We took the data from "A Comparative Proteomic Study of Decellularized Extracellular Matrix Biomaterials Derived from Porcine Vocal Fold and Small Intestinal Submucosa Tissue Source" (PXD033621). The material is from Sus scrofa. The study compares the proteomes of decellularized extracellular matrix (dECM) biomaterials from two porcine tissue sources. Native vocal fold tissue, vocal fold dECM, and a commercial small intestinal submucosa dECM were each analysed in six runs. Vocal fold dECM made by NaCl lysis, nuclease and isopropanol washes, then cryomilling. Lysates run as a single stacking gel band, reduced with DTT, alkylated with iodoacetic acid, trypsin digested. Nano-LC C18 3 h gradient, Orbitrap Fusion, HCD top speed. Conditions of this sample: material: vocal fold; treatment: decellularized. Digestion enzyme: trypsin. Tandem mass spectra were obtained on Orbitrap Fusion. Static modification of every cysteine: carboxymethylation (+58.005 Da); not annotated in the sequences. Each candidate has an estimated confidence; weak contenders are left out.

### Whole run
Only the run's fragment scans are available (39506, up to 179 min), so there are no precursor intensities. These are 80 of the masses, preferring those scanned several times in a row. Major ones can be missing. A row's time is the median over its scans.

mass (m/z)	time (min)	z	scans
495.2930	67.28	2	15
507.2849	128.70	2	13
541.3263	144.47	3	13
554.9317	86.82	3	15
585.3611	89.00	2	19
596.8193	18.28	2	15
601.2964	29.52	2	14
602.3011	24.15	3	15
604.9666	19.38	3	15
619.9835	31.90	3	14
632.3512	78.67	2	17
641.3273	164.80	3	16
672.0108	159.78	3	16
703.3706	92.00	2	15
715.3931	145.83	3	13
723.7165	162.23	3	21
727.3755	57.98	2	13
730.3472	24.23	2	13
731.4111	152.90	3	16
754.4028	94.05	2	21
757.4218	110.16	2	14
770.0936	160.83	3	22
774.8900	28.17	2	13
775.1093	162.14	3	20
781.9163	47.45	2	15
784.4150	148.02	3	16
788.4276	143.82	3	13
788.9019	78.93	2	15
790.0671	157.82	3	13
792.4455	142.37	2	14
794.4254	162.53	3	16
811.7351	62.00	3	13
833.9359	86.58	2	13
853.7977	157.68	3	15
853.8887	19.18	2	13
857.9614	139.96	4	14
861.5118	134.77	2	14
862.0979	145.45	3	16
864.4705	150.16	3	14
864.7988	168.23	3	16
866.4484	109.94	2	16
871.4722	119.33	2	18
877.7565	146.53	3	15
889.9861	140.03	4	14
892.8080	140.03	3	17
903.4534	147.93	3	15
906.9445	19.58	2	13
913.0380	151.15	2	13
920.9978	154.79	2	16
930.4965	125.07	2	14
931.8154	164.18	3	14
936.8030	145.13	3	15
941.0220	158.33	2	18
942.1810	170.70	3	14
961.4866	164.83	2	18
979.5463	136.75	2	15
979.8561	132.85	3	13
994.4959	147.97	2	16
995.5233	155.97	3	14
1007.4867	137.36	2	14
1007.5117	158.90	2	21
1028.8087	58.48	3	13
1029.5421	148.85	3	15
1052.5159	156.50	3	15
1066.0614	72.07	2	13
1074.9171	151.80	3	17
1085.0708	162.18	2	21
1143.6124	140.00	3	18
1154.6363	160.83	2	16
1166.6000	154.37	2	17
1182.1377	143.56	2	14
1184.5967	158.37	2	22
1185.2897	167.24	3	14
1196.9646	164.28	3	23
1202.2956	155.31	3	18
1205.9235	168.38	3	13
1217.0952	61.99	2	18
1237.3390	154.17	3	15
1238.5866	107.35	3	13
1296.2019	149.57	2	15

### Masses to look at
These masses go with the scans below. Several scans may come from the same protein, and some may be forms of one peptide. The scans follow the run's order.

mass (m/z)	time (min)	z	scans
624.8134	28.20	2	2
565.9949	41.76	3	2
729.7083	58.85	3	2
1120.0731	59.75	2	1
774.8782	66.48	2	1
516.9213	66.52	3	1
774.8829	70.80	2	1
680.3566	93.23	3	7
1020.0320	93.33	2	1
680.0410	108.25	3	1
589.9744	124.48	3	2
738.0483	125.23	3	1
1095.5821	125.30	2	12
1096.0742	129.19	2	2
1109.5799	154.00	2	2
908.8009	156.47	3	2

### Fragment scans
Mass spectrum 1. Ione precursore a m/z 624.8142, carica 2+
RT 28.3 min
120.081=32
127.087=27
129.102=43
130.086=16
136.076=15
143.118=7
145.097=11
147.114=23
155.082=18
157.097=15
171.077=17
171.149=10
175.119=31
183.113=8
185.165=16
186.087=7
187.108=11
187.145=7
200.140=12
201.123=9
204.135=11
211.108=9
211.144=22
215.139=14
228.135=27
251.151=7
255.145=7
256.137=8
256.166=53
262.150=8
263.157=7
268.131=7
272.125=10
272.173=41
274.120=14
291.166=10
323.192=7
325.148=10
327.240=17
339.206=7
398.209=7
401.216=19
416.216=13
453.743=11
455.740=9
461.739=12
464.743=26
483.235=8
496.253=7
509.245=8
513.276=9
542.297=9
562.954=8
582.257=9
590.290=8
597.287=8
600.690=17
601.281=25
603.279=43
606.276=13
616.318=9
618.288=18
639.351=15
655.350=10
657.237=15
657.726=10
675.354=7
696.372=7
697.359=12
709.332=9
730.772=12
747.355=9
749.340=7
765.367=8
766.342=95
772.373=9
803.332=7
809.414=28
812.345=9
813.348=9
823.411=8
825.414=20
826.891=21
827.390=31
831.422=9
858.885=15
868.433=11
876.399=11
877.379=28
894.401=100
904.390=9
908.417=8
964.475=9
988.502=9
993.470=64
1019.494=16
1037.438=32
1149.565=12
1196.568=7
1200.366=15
Interpretation: VGVVQYSDEPR, firm
Assigned peaks:
* 175.12 = y1
* 272.17 = y2
* 401.22 = y3
* 603.28 = y5
* 766.34 = y6
* 894.40 = y7
* 993.47 = y8
* 1149.57 = y10
* 157.10 = b2
* 256.17 = b3
* 255.15 = y2-NH3
* 876.40 = y7-H2O
* 877.38 = y7-NH3
* 129.10 = a2
* 136.08 = Imm-Y

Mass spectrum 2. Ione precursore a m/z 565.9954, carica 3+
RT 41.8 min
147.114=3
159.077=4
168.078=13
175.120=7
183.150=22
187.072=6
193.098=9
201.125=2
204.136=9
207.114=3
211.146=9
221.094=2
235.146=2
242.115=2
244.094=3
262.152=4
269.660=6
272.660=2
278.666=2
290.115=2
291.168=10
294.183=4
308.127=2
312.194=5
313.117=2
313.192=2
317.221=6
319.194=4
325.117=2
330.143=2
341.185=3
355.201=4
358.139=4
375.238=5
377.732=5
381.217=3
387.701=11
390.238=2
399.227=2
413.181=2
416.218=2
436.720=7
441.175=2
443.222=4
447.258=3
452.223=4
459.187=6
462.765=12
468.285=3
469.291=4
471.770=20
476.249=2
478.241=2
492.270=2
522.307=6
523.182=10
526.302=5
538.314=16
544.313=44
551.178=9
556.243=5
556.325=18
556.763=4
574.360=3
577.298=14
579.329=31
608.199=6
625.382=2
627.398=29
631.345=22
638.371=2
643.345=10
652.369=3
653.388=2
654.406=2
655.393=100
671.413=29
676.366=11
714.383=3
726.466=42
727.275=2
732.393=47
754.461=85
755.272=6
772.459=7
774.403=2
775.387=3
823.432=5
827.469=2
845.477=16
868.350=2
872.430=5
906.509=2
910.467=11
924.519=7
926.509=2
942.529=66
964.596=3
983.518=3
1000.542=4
Interpretation: RLQASVVPLTSPGVSGK, firm
Assigned peaks:
* 147.11 = y1
* 204.14 = y2
* 291.17 = y3
* 390.24 = y4
* 447.26 = y5
* 544.31 = y6
* 272.66 = y6^2
* 631.35 = y7
* 732.39 = y8
* 845.48 = y9
* 942.53 = y10
* 471.77 = y10^2
* 469.29 = b4
* 235.15 = b4^2
* 556.33 = b5
* 278.67 = b5^2
* 655.39 = b6
* 754.46 = b7
* 377.73 = b7^2
* 964.60 = b9
* 526.30 = y6-H2O
* 714.38 = y8-H2O
* 827.47 = y9-H2O
* 924.52 = y10-H2O
* 462.77 = y10-H2O^2
* 538.31 = b5-H2O
* 269.66 = b5-H2O^2
* 638.37 = b6-NH3
* 319.19 = b6-H2O^2
* 627.40 = a6
* 726.47 = a7
* 159.08 = internal AS
* 183.15 = internal PL-CO
* 211.15 = internal PL
* 242.12 = internal SPG
* 294.18 = internal PLT-H2O
* 312.19 = internal PLT
* 341.19 = internal SPGV
* 399.23 = internal PLTS
Probably mixed in: GYSFVTTAER/2 at m/z 565.78, with y1 175.12, b2 221.09, b3 308.13, y4 476.25, y5 577.30, y6 676.37, y7 823.43, y8 910.47

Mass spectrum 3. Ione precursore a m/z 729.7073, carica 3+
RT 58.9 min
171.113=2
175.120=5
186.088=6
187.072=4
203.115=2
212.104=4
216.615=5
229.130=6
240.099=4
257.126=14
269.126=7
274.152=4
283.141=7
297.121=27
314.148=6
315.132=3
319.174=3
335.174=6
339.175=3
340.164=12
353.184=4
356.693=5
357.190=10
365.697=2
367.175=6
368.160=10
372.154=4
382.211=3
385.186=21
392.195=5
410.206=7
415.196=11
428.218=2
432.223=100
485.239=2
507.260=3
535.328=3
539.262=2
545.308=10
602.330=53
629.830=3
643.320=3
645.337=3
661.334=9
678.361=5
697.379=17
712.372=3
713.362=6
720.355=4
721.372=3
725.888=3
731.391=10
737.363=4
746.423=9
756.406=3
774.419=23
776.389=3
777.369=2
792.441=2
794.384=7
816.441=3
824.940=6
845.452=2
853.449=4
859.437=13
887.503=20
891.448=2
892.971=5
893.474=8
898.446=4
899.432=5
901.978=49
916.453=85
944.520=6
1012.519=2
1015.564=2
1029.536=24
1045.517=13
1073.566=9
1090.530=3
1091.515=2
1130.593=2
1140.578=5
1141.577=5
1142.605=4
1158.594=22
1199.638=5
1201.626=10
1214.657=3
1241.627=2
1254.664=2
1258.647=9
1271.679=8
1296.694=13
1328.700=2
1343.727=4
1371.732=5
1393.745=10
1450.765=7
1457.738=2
Interpretation: GAQGAPGPTGPPGLIGEQGIP[+15.9949]GSR, fair
Assigned peaks:
* 175.12 = y1
* 319.17 = y3
* 432.22 = y4
* 216.62 = y4^2
* 545.31 = y5
* 602.33 = y6
* 365.70 = y7^2
* 859.44 = y8
* 916.45 = y9
* 1029.54 = y10
* 1199.64 = y12
* 1296.69 = y13
* 1393.75 = y14
* 697.38 = y14^2
* 1450.77 = y15
* 725.89 = y15^2
* 824.94 = y17^2
* 853.45 = y18^2
* 901.98 = y19^2
* 257.13 = b3
* 314.15 = b4
* 385.19 = b5
* 539.26 = b7
* 737.36 = b9
* 794.38 = b10
* 1045.52 = b13
* 1158.59 = b14
* 1271.68 = b15
* 1328.70 = b16
* 1457.74 = b17
* 415.20 = y4-NH3
* 712.37 = y7-H2O
* 713.36 = y7-NH3
* 356.69 = y7-H2O^2
* 898.45 = y9-H2O
* 899.43 = y9-NH3
* 1012.52 = y10-NH3
* 892.97 = y19-H2O^2
* 240.10 = b3-NH3
* 297.12 = b4-NH3
* 367.18 = b5-H2O
* 368.16 = b5-NH3
* 1140.58 = b14-H2O
* 1141.58 = b14-NH3
* 1254.66 = b15-NH3
* 229.13 = a3
* 357.19 = a5
* 1130.59 = a14
* 171.11 = internal GL
* 186.09 = internal QG
* 187.07 = internal GE
* 283.14 = internal GAPG
* 315.13 = internal GEQ
* 353.18 = internal PGPT
* 372.15 = internal GEQG
* 410.21 = internal PGPTG
* 428.22 = internal IGEQ
* 507.26 = internal PGPTGP
* 535.33 = internal PPGLIG
* 893.47 = y19-H2O^2 iso1

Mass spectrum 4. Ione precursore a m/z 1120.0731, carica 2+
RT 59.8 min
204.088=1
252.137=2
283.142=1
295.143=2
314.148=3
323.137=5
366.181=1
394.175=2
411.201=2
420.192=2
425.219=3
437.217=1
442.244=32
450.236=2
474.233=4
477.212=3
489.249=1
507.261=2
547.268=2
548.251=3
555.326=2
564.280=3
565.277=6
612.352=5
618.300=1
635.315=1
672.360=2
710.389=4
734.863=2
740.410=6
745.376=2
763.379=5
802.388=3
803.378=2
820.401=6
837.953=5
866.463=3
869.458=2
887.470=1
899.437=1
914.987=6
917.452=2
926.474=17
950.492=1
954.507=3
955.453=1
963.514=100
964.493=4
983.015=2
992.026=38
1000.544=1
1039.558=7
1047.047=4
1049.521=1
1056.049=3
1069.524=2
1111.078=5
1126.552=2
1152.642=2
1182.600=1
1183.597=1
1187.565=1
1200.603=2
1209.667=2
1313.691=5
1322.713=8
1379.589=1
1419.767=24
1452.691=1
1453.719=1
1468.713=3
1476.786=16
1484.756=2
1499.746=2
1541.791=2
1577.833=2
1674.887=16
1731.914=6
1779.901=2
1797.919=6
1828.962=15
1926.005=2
Interpretation: GAQGPPGPTGPP[+15.9949]GLIGEQGIP[+15.9949]GPR, fair
Assigned peaks:
* 442.24 = y4
* 555.33 = y5
* 612.35 = y6
* 740.41 = y7
* 869.46 = y8
* 926.47 = y9
* 1039.56 = y10
* 1152.64 = y11
* 1209.67 = y12
* 1322.71 = y13
* 1419.77 = y14
* 710.39 = y14^2
* 1476.79 = y15
* 1577.83 = y16
* 1674.89 = y17
* 837.95 = y17^2
* 1731.91 = y18
* 866.46 = y18^2
* 1828.96 = y19
* 914.99 = y19^2
* 1926.01 = y20
* 963.51 = y20^2
* 992.03 = y21^2
* 1056.05 = y22^2
* 314.15 = b4
* 411.20 = b5
* 565.28 = b7
* 763.38 = b9
* 820.40 = b10
* 917.45 = b11
* 1200.60 = b14
* 1313.69 = b15
* 1499.75 = b17
* 1797.92 = b20
* 425.22 = y4-NH3
* 954.51 = y20-H2O^2
* 983.02 = y21-H2O^2
* 1047.05 = y22-H2O^2
* 394.18 = b5-NH3
* 547.27 = b7-H2O
* 548.25 = b7-NH3
* 802.39 = b10-H2O
* 803.38 = b10-NH3
* 899.44 = b11-H2O
* 1069.52 = b13-H2O
* 1182.60 = b14-H2O
* 1779.90 = b20-H2O
* 1111.08 = prec-H2O^2
* 252.14 = internal GPP
* 283.14 = internal QGP
* 450.24 = internal PPGPT
* 507.26 = internal PPGPTG
* 1183.60 = b14-H2O iso1

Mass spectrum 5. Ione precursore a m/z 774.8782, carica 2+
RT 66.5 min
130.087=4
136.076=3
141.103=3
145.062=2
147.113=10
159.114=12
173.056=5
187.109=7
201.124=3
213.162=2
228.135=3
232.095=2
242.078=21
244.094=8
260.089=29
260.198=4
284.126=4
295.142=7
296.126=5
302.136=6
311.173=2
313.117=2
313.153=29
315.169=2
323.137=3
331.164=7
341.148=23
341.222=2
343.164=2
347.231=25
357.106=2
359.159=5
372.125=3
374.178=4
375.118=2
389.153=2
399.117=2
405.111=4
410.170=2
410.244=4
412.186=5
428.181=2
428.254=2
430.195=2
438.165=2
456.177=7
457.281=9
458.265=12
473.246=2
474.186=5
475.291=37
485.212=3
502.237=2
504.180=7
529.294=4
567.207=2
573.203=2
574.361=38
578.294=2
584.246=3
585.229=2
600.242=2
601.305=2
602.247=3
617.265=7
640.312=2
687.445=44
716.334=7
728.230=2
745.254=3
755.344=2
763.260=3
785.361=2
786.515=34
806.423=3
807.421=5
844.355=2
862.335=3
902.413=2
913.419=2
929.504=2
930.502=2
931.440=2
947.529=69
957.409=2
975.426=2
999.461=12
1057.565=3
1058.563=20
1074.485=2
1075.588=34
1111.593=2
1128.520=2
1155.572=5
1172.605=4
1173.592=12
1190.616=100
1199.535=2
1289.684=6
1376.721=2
Interpretation: GDSVDQCVLVQSIK, good
Assigned peaks:
* 147.11 = y1
* 260.20 = y2
* 347.23 = y3
* 475.29 = y4
* 574.36 = y5
* 687.45 = y6
* 786.52 = y7
* 947.53 = y8
* 1075.59 = y9
* 1190.62 = y10
* 1289.68 = y11
* 1376.72 = y12
* 173.06 = b2
* 260.09 = b3
* 359.16 = b4
* 474.19 = b5
* 602.25 = b6
* 763.26 = b7
* 862.34 = b8
* 1074.49 = b10
* 130.09 = y1-NH3
* 457.28 = y4-H2O
* 458.27 = y4-NH3
* 930.50 = y8-NH3
* 1058.56 = y9-NH3
* 529.29 = y9-H2O^2
* 1172.61 = y10-H2O
* 1173.59 = y10-NH3
* 242.08 = b3-H2O
* 341.15 = b4-H2O
* 456.18 = b5-H2O
* 745.25 = b7-H2O
* 957.41 = b9-H2O
* 145.06 = a2
* 232.10 = a3
* 331.16 = a4
* 159.11 = internal SV-CO
* 187.11 = internal SV
* 201.12 = internal SI
* 213.16 = internal VL
* 228.14 = internal VQ
* 244.09 = internal DQ
* 284.13 = internal DSV-H2O
* 302.14 = internal DSV
* 315.17 = internal VQS
* 341.22 = internal LVQ
* 343.16 = internal VDQ
* 374.18 = internal CVL
* 389.15 = internal QCV
* 405.11 = internal DQC
* 428.25 = internal LVQS
* 430.20 = internal SVDQ
* 473.25 = internal CVLV
* 502.24 = internal QCVL
* 504.18 = internal VDQC

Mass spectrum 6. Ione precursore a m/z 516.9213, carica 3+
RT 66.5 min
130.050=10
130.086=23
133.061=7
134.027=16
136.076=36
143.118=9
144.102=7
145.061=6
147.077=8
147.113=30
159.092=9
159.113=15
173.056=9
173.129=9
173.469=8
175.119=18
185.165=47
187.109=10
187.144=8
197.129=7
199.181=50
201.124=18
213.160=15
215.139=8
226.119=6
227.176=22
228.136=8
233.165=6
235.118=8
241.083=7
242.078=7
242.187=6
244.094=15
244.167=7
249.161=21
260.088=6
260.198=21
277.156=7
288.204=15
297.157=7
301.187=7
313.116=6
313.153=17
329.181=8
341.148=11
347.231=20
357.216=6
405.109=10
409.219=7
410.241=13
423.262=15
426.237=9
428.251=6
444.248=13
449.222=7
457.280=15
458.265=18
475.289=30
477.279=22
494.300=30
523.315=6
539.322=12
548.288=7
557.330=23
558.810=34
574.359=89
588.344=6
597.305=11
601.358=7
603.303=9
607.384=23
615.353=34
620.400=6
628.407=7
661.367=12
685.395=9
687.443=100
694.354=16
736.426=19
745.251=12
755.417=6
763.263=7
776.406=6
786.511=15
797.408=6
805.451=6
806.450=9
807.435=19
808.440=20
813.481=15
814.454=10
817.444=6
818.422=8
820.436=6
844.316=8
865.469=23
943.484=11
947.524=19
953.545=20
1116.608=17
The same neutral mass as scan 5, in a different charge state and at about the same time. Shared peaks include that scan's y1, y2, y3, y4, y5, y6, y7 and y8.
Interpretation: GDSVDQCVLVQSIK, good
Assigned peaks:
* 147.11 = y1
* 260.20 = y2
* 347.23 = y3
* 475.29 = y4
* 574.36 = y5
* 687.44 = y6
* 786.51 = y7
* 947.52 = y8
* 173.06 = b2
* 260.09 = b3
* 763.26 = b7
* 130.09 = y1-NH3
* 242.19 = y2-H2O
* 457.28 = y4-H2O
* 458.27 = y4-NH3
* 557.33 = y5-NH3
* 242.08 = b3-H2O
* 341.15 = b4-H2O
* 745.25 = b7-H2O
* 844.32 = b8-H2O
* 145.06 = a2
* 329.18 = internal QSI
* 405.11 = internal DQC
* 428.25 = internal LVQS

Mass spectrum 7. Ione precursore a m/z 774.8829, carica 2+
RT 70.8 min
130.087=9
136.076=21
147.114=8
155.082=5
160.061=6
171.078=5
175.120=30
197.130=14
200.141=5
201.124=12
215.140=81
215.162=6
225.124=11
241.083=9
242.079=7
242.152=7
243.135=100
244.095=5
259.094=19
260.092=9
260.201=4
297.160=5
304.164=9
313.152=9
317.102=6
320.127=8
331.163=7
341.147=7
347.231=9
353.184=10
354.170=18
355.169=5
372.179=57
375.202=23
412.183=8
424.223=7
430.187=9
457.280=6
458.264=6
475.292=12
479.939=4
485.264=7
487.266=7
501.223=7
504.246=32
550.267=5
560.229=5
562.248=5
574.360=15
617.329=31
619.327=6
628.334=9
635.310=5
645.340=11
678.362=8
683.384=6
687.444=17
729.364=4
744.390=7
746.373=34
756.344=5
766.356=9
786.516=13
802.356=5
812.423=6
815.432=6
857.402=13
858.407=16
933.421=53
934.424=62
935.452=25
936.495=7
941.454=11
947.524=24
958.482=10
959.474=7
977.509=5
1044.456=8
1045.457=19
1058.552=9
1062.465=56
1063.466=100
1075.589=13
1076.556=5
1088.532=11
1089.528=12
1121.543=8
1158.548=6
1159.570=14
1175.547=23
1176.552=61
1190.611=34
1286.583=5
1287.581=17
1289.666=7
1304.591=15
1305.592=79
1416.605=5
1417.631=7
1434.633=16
Same neutral mass as scan 6, in a different charge state, but 4 min later. The peaks in common include that scan's y1, y2, y3, y4, y5, y6, y7 and y8.
Interpretation: GDSVDQCVLVQSIK, firm
Assigned peaks:
* 147.11 = y1
* 260.20 = y2
* 347.23 = y3
* 475.29 = y4
* 574.36 = y5
* 687.44 = y6
* 786.52 = y7
* 947.52 = y8
* 1075.59 = y9
* 1190.61 = y10
* 1289.67 = y11
* 645.34 = y11^2
* 746.37 = y13^2
* 260.09 = b3
* 130.09 = y1-NH3
* 457.28 = y4-H2O
* 458.26 = y4-NH3
* 1058.55 = y9-NH3
* 242.08 = b3-H2O
* 341.15 = b4-H2O
* 766.36 = prec-NH3^2

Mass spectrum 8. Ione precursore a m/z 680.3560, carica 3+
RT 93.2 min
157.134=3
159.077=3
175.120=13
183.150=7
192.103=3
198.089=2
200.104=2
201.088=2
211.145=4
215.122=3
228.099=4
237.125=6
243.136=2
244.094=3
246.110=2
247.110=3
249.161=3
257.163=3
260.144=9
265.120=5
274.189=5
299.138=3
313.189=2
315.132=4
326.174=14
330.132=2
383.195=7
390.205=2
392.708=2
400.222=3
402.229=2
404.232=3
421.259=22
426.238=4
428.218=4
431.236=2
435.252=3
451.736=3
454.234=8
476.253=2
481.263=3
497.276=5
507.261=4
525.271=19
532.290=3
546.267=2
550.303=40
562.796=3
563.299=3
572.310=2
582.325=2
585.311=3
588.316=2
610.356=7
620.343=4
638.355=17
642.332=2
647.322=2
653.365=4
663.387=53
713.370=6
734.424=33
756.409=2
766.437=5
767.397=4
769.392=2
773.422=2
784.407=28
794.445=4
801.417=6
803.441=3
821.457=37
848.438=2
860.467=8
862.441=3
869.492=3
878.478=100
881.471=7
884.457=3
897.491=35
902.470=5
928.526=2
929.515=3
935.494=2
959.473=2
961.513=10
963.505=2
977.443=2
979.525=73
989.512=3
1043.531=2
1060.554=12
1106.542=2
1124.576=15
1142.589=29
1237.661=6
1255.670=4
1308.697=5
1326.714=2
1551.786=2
Interpretation: MKPLDGAALYTGSALEFVR, firm
Assigned peaks:
* 175.12 = y1
* 274.19 = y2
* 421.26 = y3
* 550.30 = y4
* 663.39 = y5
* 734.42 = y6
* 821.46 = y7
* 878.48 = y8
* 979.53 = y9
* 1142.59 = y10
* 1255.67 = y11
* 1326.71 = y12
* 260.14 = b2
* 585.31 = b5
* 642.33 = b6
* 713.37 = b7
* 784.41 = b8
* 392.71 = b8^2
* 897.49 = b9
* 1060.55 = b10
* 257.16 = y2-NH3
* 404.23 = y3-NH3
* 532.29 = y4-H2O
* 803.44 = y7-H2O
* 402.23 = y7-H2O^2
* 860.47 = y8-H2O
* 961.51 = y9-H2O
* 481.26 = y9-H2O^2
* 1124.58 = y10-H2O
* 562.80 = y10-H2O^2
* 1237.66 = y11-H2O
* 1308.70 = y12-H2O
* 1551.79 = y15-H2O
* 881.47 = y17-H2O^2
* 1043.53 = b10-NH3
* 756.41 = a8
* 869.49 = a9
* 159.08 = internal TG
* 183.15 = internal PL-CO
* 200.10 = internal GAA
* 211.15 = internal PL
* 228.10 = internal TGS-H2O
* 237.13 = internal YT-CO
* 243.14 = internal LE
* 244.09 = internal DGA
* 246.11 = internal TGS
* 247.11 = internal YT-H2O
* 265.12 = internal YT
* 313.19 = internal GAAL
* 315.13 = internal DGAA
* 326.17 = internal PLD
* 383.20 = internal PLDG
* 390.21 = internal LEF
* 454.23 = internal PLDGA
* 525.27 = internal PLDGAA
* 563.30 = y10-H2O^2 iso1

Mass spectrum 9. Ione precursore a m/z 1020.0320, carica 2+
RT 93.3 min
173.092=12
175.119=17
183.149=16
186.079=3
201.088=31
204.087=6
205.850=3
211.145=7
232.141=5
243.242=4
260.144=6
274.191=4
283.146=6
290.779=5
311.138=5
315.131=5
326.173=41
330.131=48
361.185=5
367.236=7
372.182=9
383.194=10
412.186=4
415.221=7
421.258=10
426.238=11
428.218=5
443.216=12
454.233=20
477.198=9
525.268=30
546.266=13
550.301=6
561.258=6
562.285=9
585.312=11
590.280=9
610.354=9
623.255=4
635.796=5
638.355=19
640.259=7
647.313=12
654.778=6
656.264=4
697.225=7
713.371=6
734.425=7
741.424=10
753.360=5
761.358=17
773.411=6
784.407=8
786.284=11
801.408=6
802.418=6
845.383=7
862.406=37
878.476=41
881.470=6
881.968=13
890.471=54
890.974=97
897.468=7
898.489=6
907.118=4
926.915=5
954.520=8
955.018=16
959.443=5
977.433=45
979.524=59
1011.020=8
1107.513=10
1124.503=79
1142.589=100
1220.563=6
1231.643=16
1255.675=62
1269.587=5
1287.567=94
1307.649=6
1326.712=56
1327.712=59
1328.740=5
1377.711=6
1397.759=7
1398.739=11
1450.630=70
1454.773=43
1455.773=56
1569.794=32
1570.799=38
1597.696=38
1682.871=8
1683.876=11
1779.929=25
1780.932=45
Same neutral mass as scan 8, in a different charge state and at about the same time. Recurring here: that scan's y3, y4, y6, y8, y9, y10, y11 and y12.
Interpretation: MKPLDGAALYTGSALEFVR, firm
Assigned peaks:
* 175.12 = y1
* 274.19 = y2
* 421.26 = y3
* 550.30 = y4
* 734.43 = y6
* 878.48 = y8
* 979.52 = y9
* 1142.59 = y10
* 1255.68 = y11
* 1326.71 = y12
* 1397.76 = y13
* 1454.77 = y14
* 1569.79 = y15
* 1682.87 = y16
* 1779.93 = y17
* 890.47 = y17^2
* 954.52 = y18^2
* 260.14 = b2
* 585.31 = b5
* 713.37 = b7
* 784.41 = b8
* 881.47 = y17-H2O^2
* 881.97 = y17-NH3^2
* 801.41 = b16-NH3^2
* 315.13 = internal DGAA
* 326.17 = internal PLD
* 383.19 = internal PLDG
* 454.23 = internal PLDGA
* 525.27 = internal PLDGAA
* 890.97 = y17^2 iso1
* 955.02 = y18^2 iso1
* 1327.71 = y12 iso1
* 1455.77 = y14 iso1
* 1570.80 = y15 iso1
* 1683.88 = y16 iso1
* 1780.93 = y17 iso1

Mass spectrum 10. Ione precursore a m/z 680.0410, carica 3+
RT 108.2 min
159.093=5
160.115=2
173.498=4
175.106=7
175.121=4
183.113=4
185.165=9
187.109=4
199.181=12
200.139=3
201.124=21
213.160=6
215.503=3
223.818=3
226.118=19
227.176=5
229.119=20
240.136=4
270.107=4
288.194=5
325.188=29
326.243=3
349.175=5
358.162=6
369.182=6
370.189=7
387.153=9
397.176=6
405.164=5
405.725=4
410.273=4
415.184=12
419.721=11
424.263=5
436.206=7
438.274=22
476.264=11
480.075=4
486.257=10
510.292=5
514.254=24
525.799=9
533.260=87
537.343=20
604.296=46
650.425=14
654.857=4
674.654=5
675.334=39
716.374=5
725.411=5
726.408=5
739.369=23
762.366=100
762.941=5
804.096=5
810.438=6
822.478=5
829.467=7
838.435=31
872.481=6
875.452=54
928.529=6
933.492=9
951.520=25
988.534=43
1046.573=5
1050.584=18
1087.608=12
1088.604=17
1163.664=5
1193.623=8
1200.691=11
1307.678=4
Interpretation: VEEGVPQVLVLISAAPSSDK, firm
Assigned peaks:
* 349.18 = y3
* 436.21 = y4
* 533.26 = y5
* 604.30 = y6
* 675.33 = y7
* 762.37 = y8
* 875.45 = y9
* 988.53 = y10
* 1087.61 = y11
* 1200.69 = y12
* 762.94 = y15^2
* 229.12 = b2
* 358.16 = b3
* 415.18 = b4
* 514.25 = b5
* 739.37 = b7
* 838.44 = b8
* 951.52 = b9
* 1050.58 = b10
* 1163.66 = b11
* 486.26 = y10-NH3^2
* 397.18 = b4-H2O
* 201.12 = a2
* 810.44 = a8
* 185.17 = internal VL-CO
* 199.18 = internal LI-CO
* 213.16 = internal VL
* 226.12 = internal PQ
* 227.18 = internal LI
* 240.14 = internal AAP
* 325.19 = internal VPQ
* 326.24 = internal LVL
* 387.15 = internal PSSD
* 438.27 = internal PQVL
* 537.34 = internal PQVLV
* 650.43 = internal PQVLVL

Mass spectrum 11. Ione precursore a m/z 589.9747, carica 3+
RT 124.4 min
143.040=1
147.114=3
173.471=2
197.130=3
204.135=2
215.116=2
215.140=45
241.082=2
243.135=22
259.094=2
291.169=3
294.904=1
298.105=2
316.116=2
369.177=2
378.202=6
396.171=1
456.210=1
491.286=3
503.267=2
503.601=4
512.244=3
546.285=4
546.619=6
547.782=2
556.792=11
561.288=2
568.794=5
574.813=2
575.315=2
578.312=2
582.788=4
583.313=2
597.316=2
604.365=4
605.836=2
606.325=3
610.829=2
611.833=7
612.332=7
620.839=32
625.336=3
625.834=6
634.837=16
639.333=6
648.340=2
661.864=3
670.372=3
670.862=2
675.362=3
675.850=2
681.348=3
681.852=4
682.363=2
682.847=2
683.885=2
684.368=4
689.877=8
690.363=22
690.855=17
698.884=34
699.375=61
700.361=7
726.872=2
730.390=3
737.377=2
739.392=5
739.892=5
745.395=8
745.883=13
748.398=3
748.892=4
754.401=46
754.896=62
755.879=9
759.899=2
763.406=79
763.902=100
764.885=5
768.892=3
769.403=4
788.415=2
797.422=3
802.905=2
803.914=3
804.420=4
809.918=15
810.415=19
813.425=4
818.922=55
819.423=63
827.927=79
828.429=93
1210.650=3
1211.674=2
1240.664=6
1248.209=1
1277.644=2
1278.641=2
Interpretation: unassigned

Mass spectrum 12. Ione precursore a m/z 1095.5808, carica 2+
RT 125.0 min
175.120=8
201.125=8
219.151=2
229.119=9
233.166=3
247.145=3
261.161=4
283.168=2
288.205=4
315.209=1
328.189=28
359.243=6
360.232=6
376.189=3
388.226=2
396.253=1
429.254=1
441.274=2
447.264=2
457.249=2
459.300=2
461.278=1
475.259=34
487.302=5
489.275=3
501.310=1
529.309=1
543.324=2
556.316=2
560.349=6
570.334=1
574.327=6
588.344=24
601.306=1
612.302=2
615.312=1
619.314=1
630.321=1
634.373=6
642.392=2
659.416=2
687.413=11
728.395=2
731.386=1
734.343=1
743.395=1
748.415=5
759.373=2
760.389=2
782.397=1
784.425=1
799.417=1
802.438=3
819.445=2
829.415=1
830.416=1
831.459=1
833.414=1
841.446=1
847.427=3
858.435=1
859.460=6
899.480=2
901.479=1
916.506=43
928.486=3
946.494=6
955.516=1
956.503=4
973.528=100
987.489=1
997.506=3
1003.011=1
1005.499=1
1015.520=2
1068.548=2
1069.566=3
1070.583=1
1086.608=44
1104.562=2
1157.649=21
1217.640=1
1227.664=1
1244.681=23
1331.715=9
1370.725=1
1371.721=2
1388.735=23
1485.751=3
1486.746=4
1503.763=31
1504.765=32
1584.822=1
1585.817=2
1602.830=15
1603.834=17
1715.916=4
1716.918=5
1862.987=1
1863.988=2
Interpretation: DIVFLVDGSSALGPANFQAIR, firm
Assigned peaks:
* 175.12 = y1
* 288.21 = y2
* 359.24 = y3
* 487.30 = y4
* 634.37 = y5
* 748.42 = y6
* 819.45 = y7
* 916.51 = y8
* 973.53 = y9
* 1086.61 = y10
* 1157.65 = y11
* 1244.68 = y12
* 1331.72 = y13
* 1388.74 = y14
* 1503.76 = y15
* 1602.83 = y16
* 1715.92 = y17
* 1862.99 = y18
* 229.12 = b2
* 328.19 = b3
* 475.26 = b4
* 588.34 = b5
* 687.41 = b6
* 802.44 = b7
* 859.46 = b8
* 946.49 = b9
* 1104.56 = b11
* 1217.64 = b12
* 1371.72 = b14
* 731.39 = y6-NH3
* 899.48 = y8-NH3
* 956.50 = y9-NH3
* 1227.66 = y12-NH3
* 1370.73 = y14-H2O
* 1485.75 = y15-H2O
* 1486.75 = y15-NH3
* 1584.82 = y16-H2O
* 1585.82 = y16-NH3
* 457.25 = b4-H2O
* 570.33 = b5-H2O
* 784.43 = b7-H2O
* 841.45 = b8-H2O
* 928.49 = b9-H2O
* 1015.52 = b10-H2O
* 201.13 = a2
* 447.26 = a4
* 560.35 = a5
* 659.42 = a6
* 219.15 = internal VF-CO
* 233.17 = internal FL-CO
* 247.15 = internal VF
* 261.16 = internal FL
* 360.23 = internal IVF
* 459.30 = internal VFLV
* 1504.77 = y15 iso1
* 1603.83 = y16 iso1
* 1716.92 = y17 iso1
* 1863.99 = y18 iso1

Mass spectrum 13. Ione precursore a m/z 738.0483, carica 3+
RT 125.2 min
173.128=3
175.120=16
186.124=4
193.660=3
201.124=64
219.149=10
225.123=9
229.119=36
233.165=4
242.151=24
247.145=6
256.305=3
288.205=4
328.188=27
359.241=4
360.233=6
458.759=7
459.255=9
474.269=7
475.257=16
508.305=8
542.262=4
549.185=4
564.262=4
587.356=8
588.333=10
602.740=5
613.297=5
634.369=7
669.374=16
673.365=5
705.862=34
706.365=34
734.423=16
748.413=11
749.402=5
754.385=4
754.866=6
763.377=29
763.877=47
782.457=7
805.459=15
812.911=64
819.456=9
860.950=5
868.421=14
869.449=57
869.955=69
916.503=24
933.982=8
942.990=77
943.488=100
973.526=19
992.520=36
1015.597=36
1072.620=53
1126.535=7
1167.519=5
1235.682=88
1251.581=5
Relative to scan 12, this peptide measures about 21.98 Da heavier. Recurring here: that scan's y1, y2, y3, y5, y6, y7, y8 and y9. Shifted by that mass: scan 12's b11 to 1126.54.
Interpretation: DIVFLVDGSSALGPANFQAIR with a sodium ion in place of a proton (+21.982 Da) (unlocalised), good
Assigned peaks:
* 175.12 = y1
* 288.21 = y2
* 359.24 = y3
* 634.37 = y5
* 748.41 = y6
* 819.46 = y7
* 916.50 = y8
* 458.76 = y8^2
* 973.53 = y9
* 763.38 = y15^2
* 812.91 = y16^2
* 869.45 = y17^2
* 942.99 = y18^2
* 992.52 = y19^2
* 229.12 = b2
* 328.19 = b3
* 475.26 = b4
* 1126.54 = b11
* 754.87 = y15-NH3^2
* 860.95 = y17-NH3^2
* 933.98 = y18-H2O^2
* 201.12 = a2
* 219.15 = internal VF-CO
* 242.15 = internal ALG
* 247.15 = internal VF
* 763.88 = y15^2 iso1
* 869.96 = y17^2 iso1
* 943.49 = y18^2 iso1

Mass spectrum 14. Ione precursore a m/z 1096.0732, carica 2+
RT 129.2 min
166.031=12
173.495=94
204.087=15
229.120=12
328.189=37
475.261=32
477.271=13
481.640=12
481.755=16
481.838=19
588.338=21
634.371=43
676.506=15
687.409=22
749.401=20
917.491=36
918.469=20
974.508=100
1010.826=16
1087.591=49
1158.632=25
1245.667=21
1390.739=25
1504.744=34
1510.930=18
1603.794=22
Against scan 12, this peptide measures about 0.98 Da heavier. Shared peaks include that scan's b2, b3, b4, b5, b6 and y5. Shifted by that mass: scan 12's y6 to 749.40, y8 to 917.49, y9 to 974.51, y10 to 1087.59, y11 to 1158.63.
Interpretation: DIVFLVDGSSALGPAN[+0.9840]FQAIR, firm
Assigned peaks:
* 634.37 = y5
* 749.40 = y6
* 917.49 = y8
* 974.51 = y9
* 1087.59 = y10
* 1158.63 = y11
* 1245.67 = y12
* 1504.74 = y15
* 229.12 = b2
* 328.19 = b3
* 475.26 = b4
* 588.34 = b5
* 687.41 = b6

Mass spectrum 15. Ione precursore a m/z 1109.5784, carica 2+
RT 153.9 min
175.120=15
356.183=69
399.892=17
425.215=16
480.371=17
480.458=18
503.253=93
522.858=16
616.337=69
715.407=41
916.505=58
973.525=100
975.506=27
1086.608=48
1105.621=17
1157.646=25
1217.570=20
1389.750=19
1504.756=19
Interpretation: [+27.9949]-DIVFLVDGSSALGPANFQAIR, tentative
Assigned peaks:
* 175.12 = y1
* 916.51 = y8
* 973.53 = y9
* 1086.61 = y10
* 1157.65 = y11
* 356.18 = b3
* 503.25 = b4
* 616.34 = b5
* 715.41 = b6

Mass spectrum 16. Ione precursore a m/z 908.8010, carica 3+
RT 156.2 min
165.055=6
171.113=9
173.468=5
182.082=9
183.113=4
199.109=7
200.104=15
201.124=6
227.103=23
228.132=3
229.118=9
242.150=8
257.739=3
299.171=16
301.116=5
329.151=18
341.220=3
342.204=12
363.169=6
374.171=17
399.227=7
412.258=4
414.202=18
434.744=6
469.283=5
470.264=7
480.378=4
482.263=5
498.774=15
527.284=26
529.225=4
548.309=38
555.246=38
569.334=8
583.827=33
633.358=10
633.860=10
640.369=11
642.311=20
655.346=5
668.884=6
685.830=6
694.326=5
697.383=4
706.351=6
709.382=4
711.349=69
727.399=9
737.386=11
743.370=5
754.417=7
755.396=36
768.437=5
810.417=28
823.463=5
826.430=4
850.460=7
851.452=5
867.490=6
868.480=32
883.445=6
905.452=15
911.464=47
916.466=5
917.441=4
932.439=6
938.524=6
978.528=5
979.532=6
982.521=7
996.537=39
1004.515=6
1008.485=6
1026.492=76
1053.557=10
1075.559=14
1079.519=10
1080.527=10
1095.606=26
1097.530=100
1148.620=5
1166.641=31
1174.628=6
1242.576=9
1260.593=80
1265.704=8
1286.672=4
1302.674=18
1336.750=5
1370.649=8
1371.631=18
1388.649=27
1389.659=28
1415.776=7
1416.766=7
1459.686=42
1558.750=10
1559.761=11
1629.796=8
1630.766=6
Interpretation: LDIGQDLIQVAVAQYADTVRPEFY, firm
Assigned peaks:
* 182.08 = y1
* 329.15 = y2
* 555.25 = y4
* 711.35 = y5
* 810.42 = y6
* 911.46 = y7
* 1026.49 = y8
* 1097.53 = y9
* 1260.59 = y10
* 1388.65 = y11
* 1459.69 = y12
* 1558.75 = y13
* 1629.80 = y14
* 229.12 = b2
* 342.20 = b3
* 399.23 = b4
* 527.28 = b5
* 642.31 = b6
* 755.40 = b7
* 868.48 = b8
* 996.54 = b9
* 1095.61 = b10
* 1166.64 = b11
* 1265.70 = b12
* 1336.75 = b13
* 694.33 = y5-NH3
* 1008.49 = y8-H2O
* 1079.52 = y9-H2O
* 1242.58 = y10-H2O
* 1370.65 = y11-H2O
* 1371.63 = y11-NH3
* 685.83 = y11-H2O^2
* 737.39 = b7-H2O
* 851.45 = b8-NH3
* 978.53 = b9-H2O
* 201.12 = a2
* 727.40 = a7
* 171.11 = internal IG
* 199.11 = internal PE-CO
* 200.10 = internal AQ
* 227.10 = internal PE
* 242.15 = internal IQ
* 299.17 = internal IGQ
* 301.12 = internal GQD
* 341.22 = internal IQV
* 363.17 = internal AQY
* 374.17 = internal PEF
* 412.26 = internal IQVA
* 414.20 = internal DIGQ
* 470.26 = internal QDLI
* 979.53 = b9-H2O iso1
* 1080.53 = y9-H2O iso1
* 1389.66 = y11 iso1
* 1559.76 = y13 iso1

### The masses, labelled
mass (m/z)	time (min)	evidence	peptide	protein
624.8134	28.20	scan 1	VGVVQYSDEPR	COL6A3
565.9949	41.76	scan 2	RLQASVVPLTSPGVSGK	a variant or close relative of COL6A3
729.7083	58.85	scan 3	GAQGAPGPTGPPGLIGEQGIP[+15.9949]GSR (uncertain)	a variant or close relative of COL6A3, if the peptide is right
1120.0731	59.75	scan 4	GAQGPPGPTGPP[+15.9949]GLIGEQGIP[+15.9949]GPR (uncertain)	a variant or close relative of COL6A3, if the peptide is right
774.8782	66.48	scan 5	GDSVDQCVLVQSIK	a variant or close relative of COL6A3
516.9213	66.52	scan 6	GDSVDQCVLVQSIK	a variant or close relative of COL6A3
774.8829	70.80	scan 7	GDSVDQCVLVQSIK	a variant or close relative of COL6A3
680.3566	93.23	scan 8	MKPLDGAALYTGSALEFVR	COL6A3
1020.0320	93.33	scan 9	MKPLDGAALYTGSALEFVR	COL6A3
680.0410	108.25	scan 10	VEEGVPQVLVLISAAPSSDK	COL6A3
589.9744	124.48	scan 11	unassigned	-
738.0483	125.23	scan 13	DIVFLVDGSSALGPANFQAIR + a sodium ion in place of a proton (+21.982 Da) (site open)	COL6A3
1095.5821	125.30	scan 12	DIVFLVDGSSALGPANFQAIR	COL6A3
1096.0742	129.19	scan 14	DIVFLVDGSSALGPAN[+0.9840]FQAIR	COL6A3
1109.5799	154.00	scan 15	[+27.9949]-DIVFLVDGSSALGPANFQAIR (only a guess)	COL6A3, if the peptide is right
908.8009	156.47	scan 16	LDIGQDLIQVAVAQYADTVRPEFY	COL6A3

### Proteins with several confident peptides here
- Scans 1, 2, 5, 6, 7, 8, 9, 10, 12, 13, 14 and 16: 7 peptides of Collagen alpha-3(VI) chain (COL6A3, A0A8D1N6W3) or of its close relatives. Scans 3, 4 and 15 may belong here too.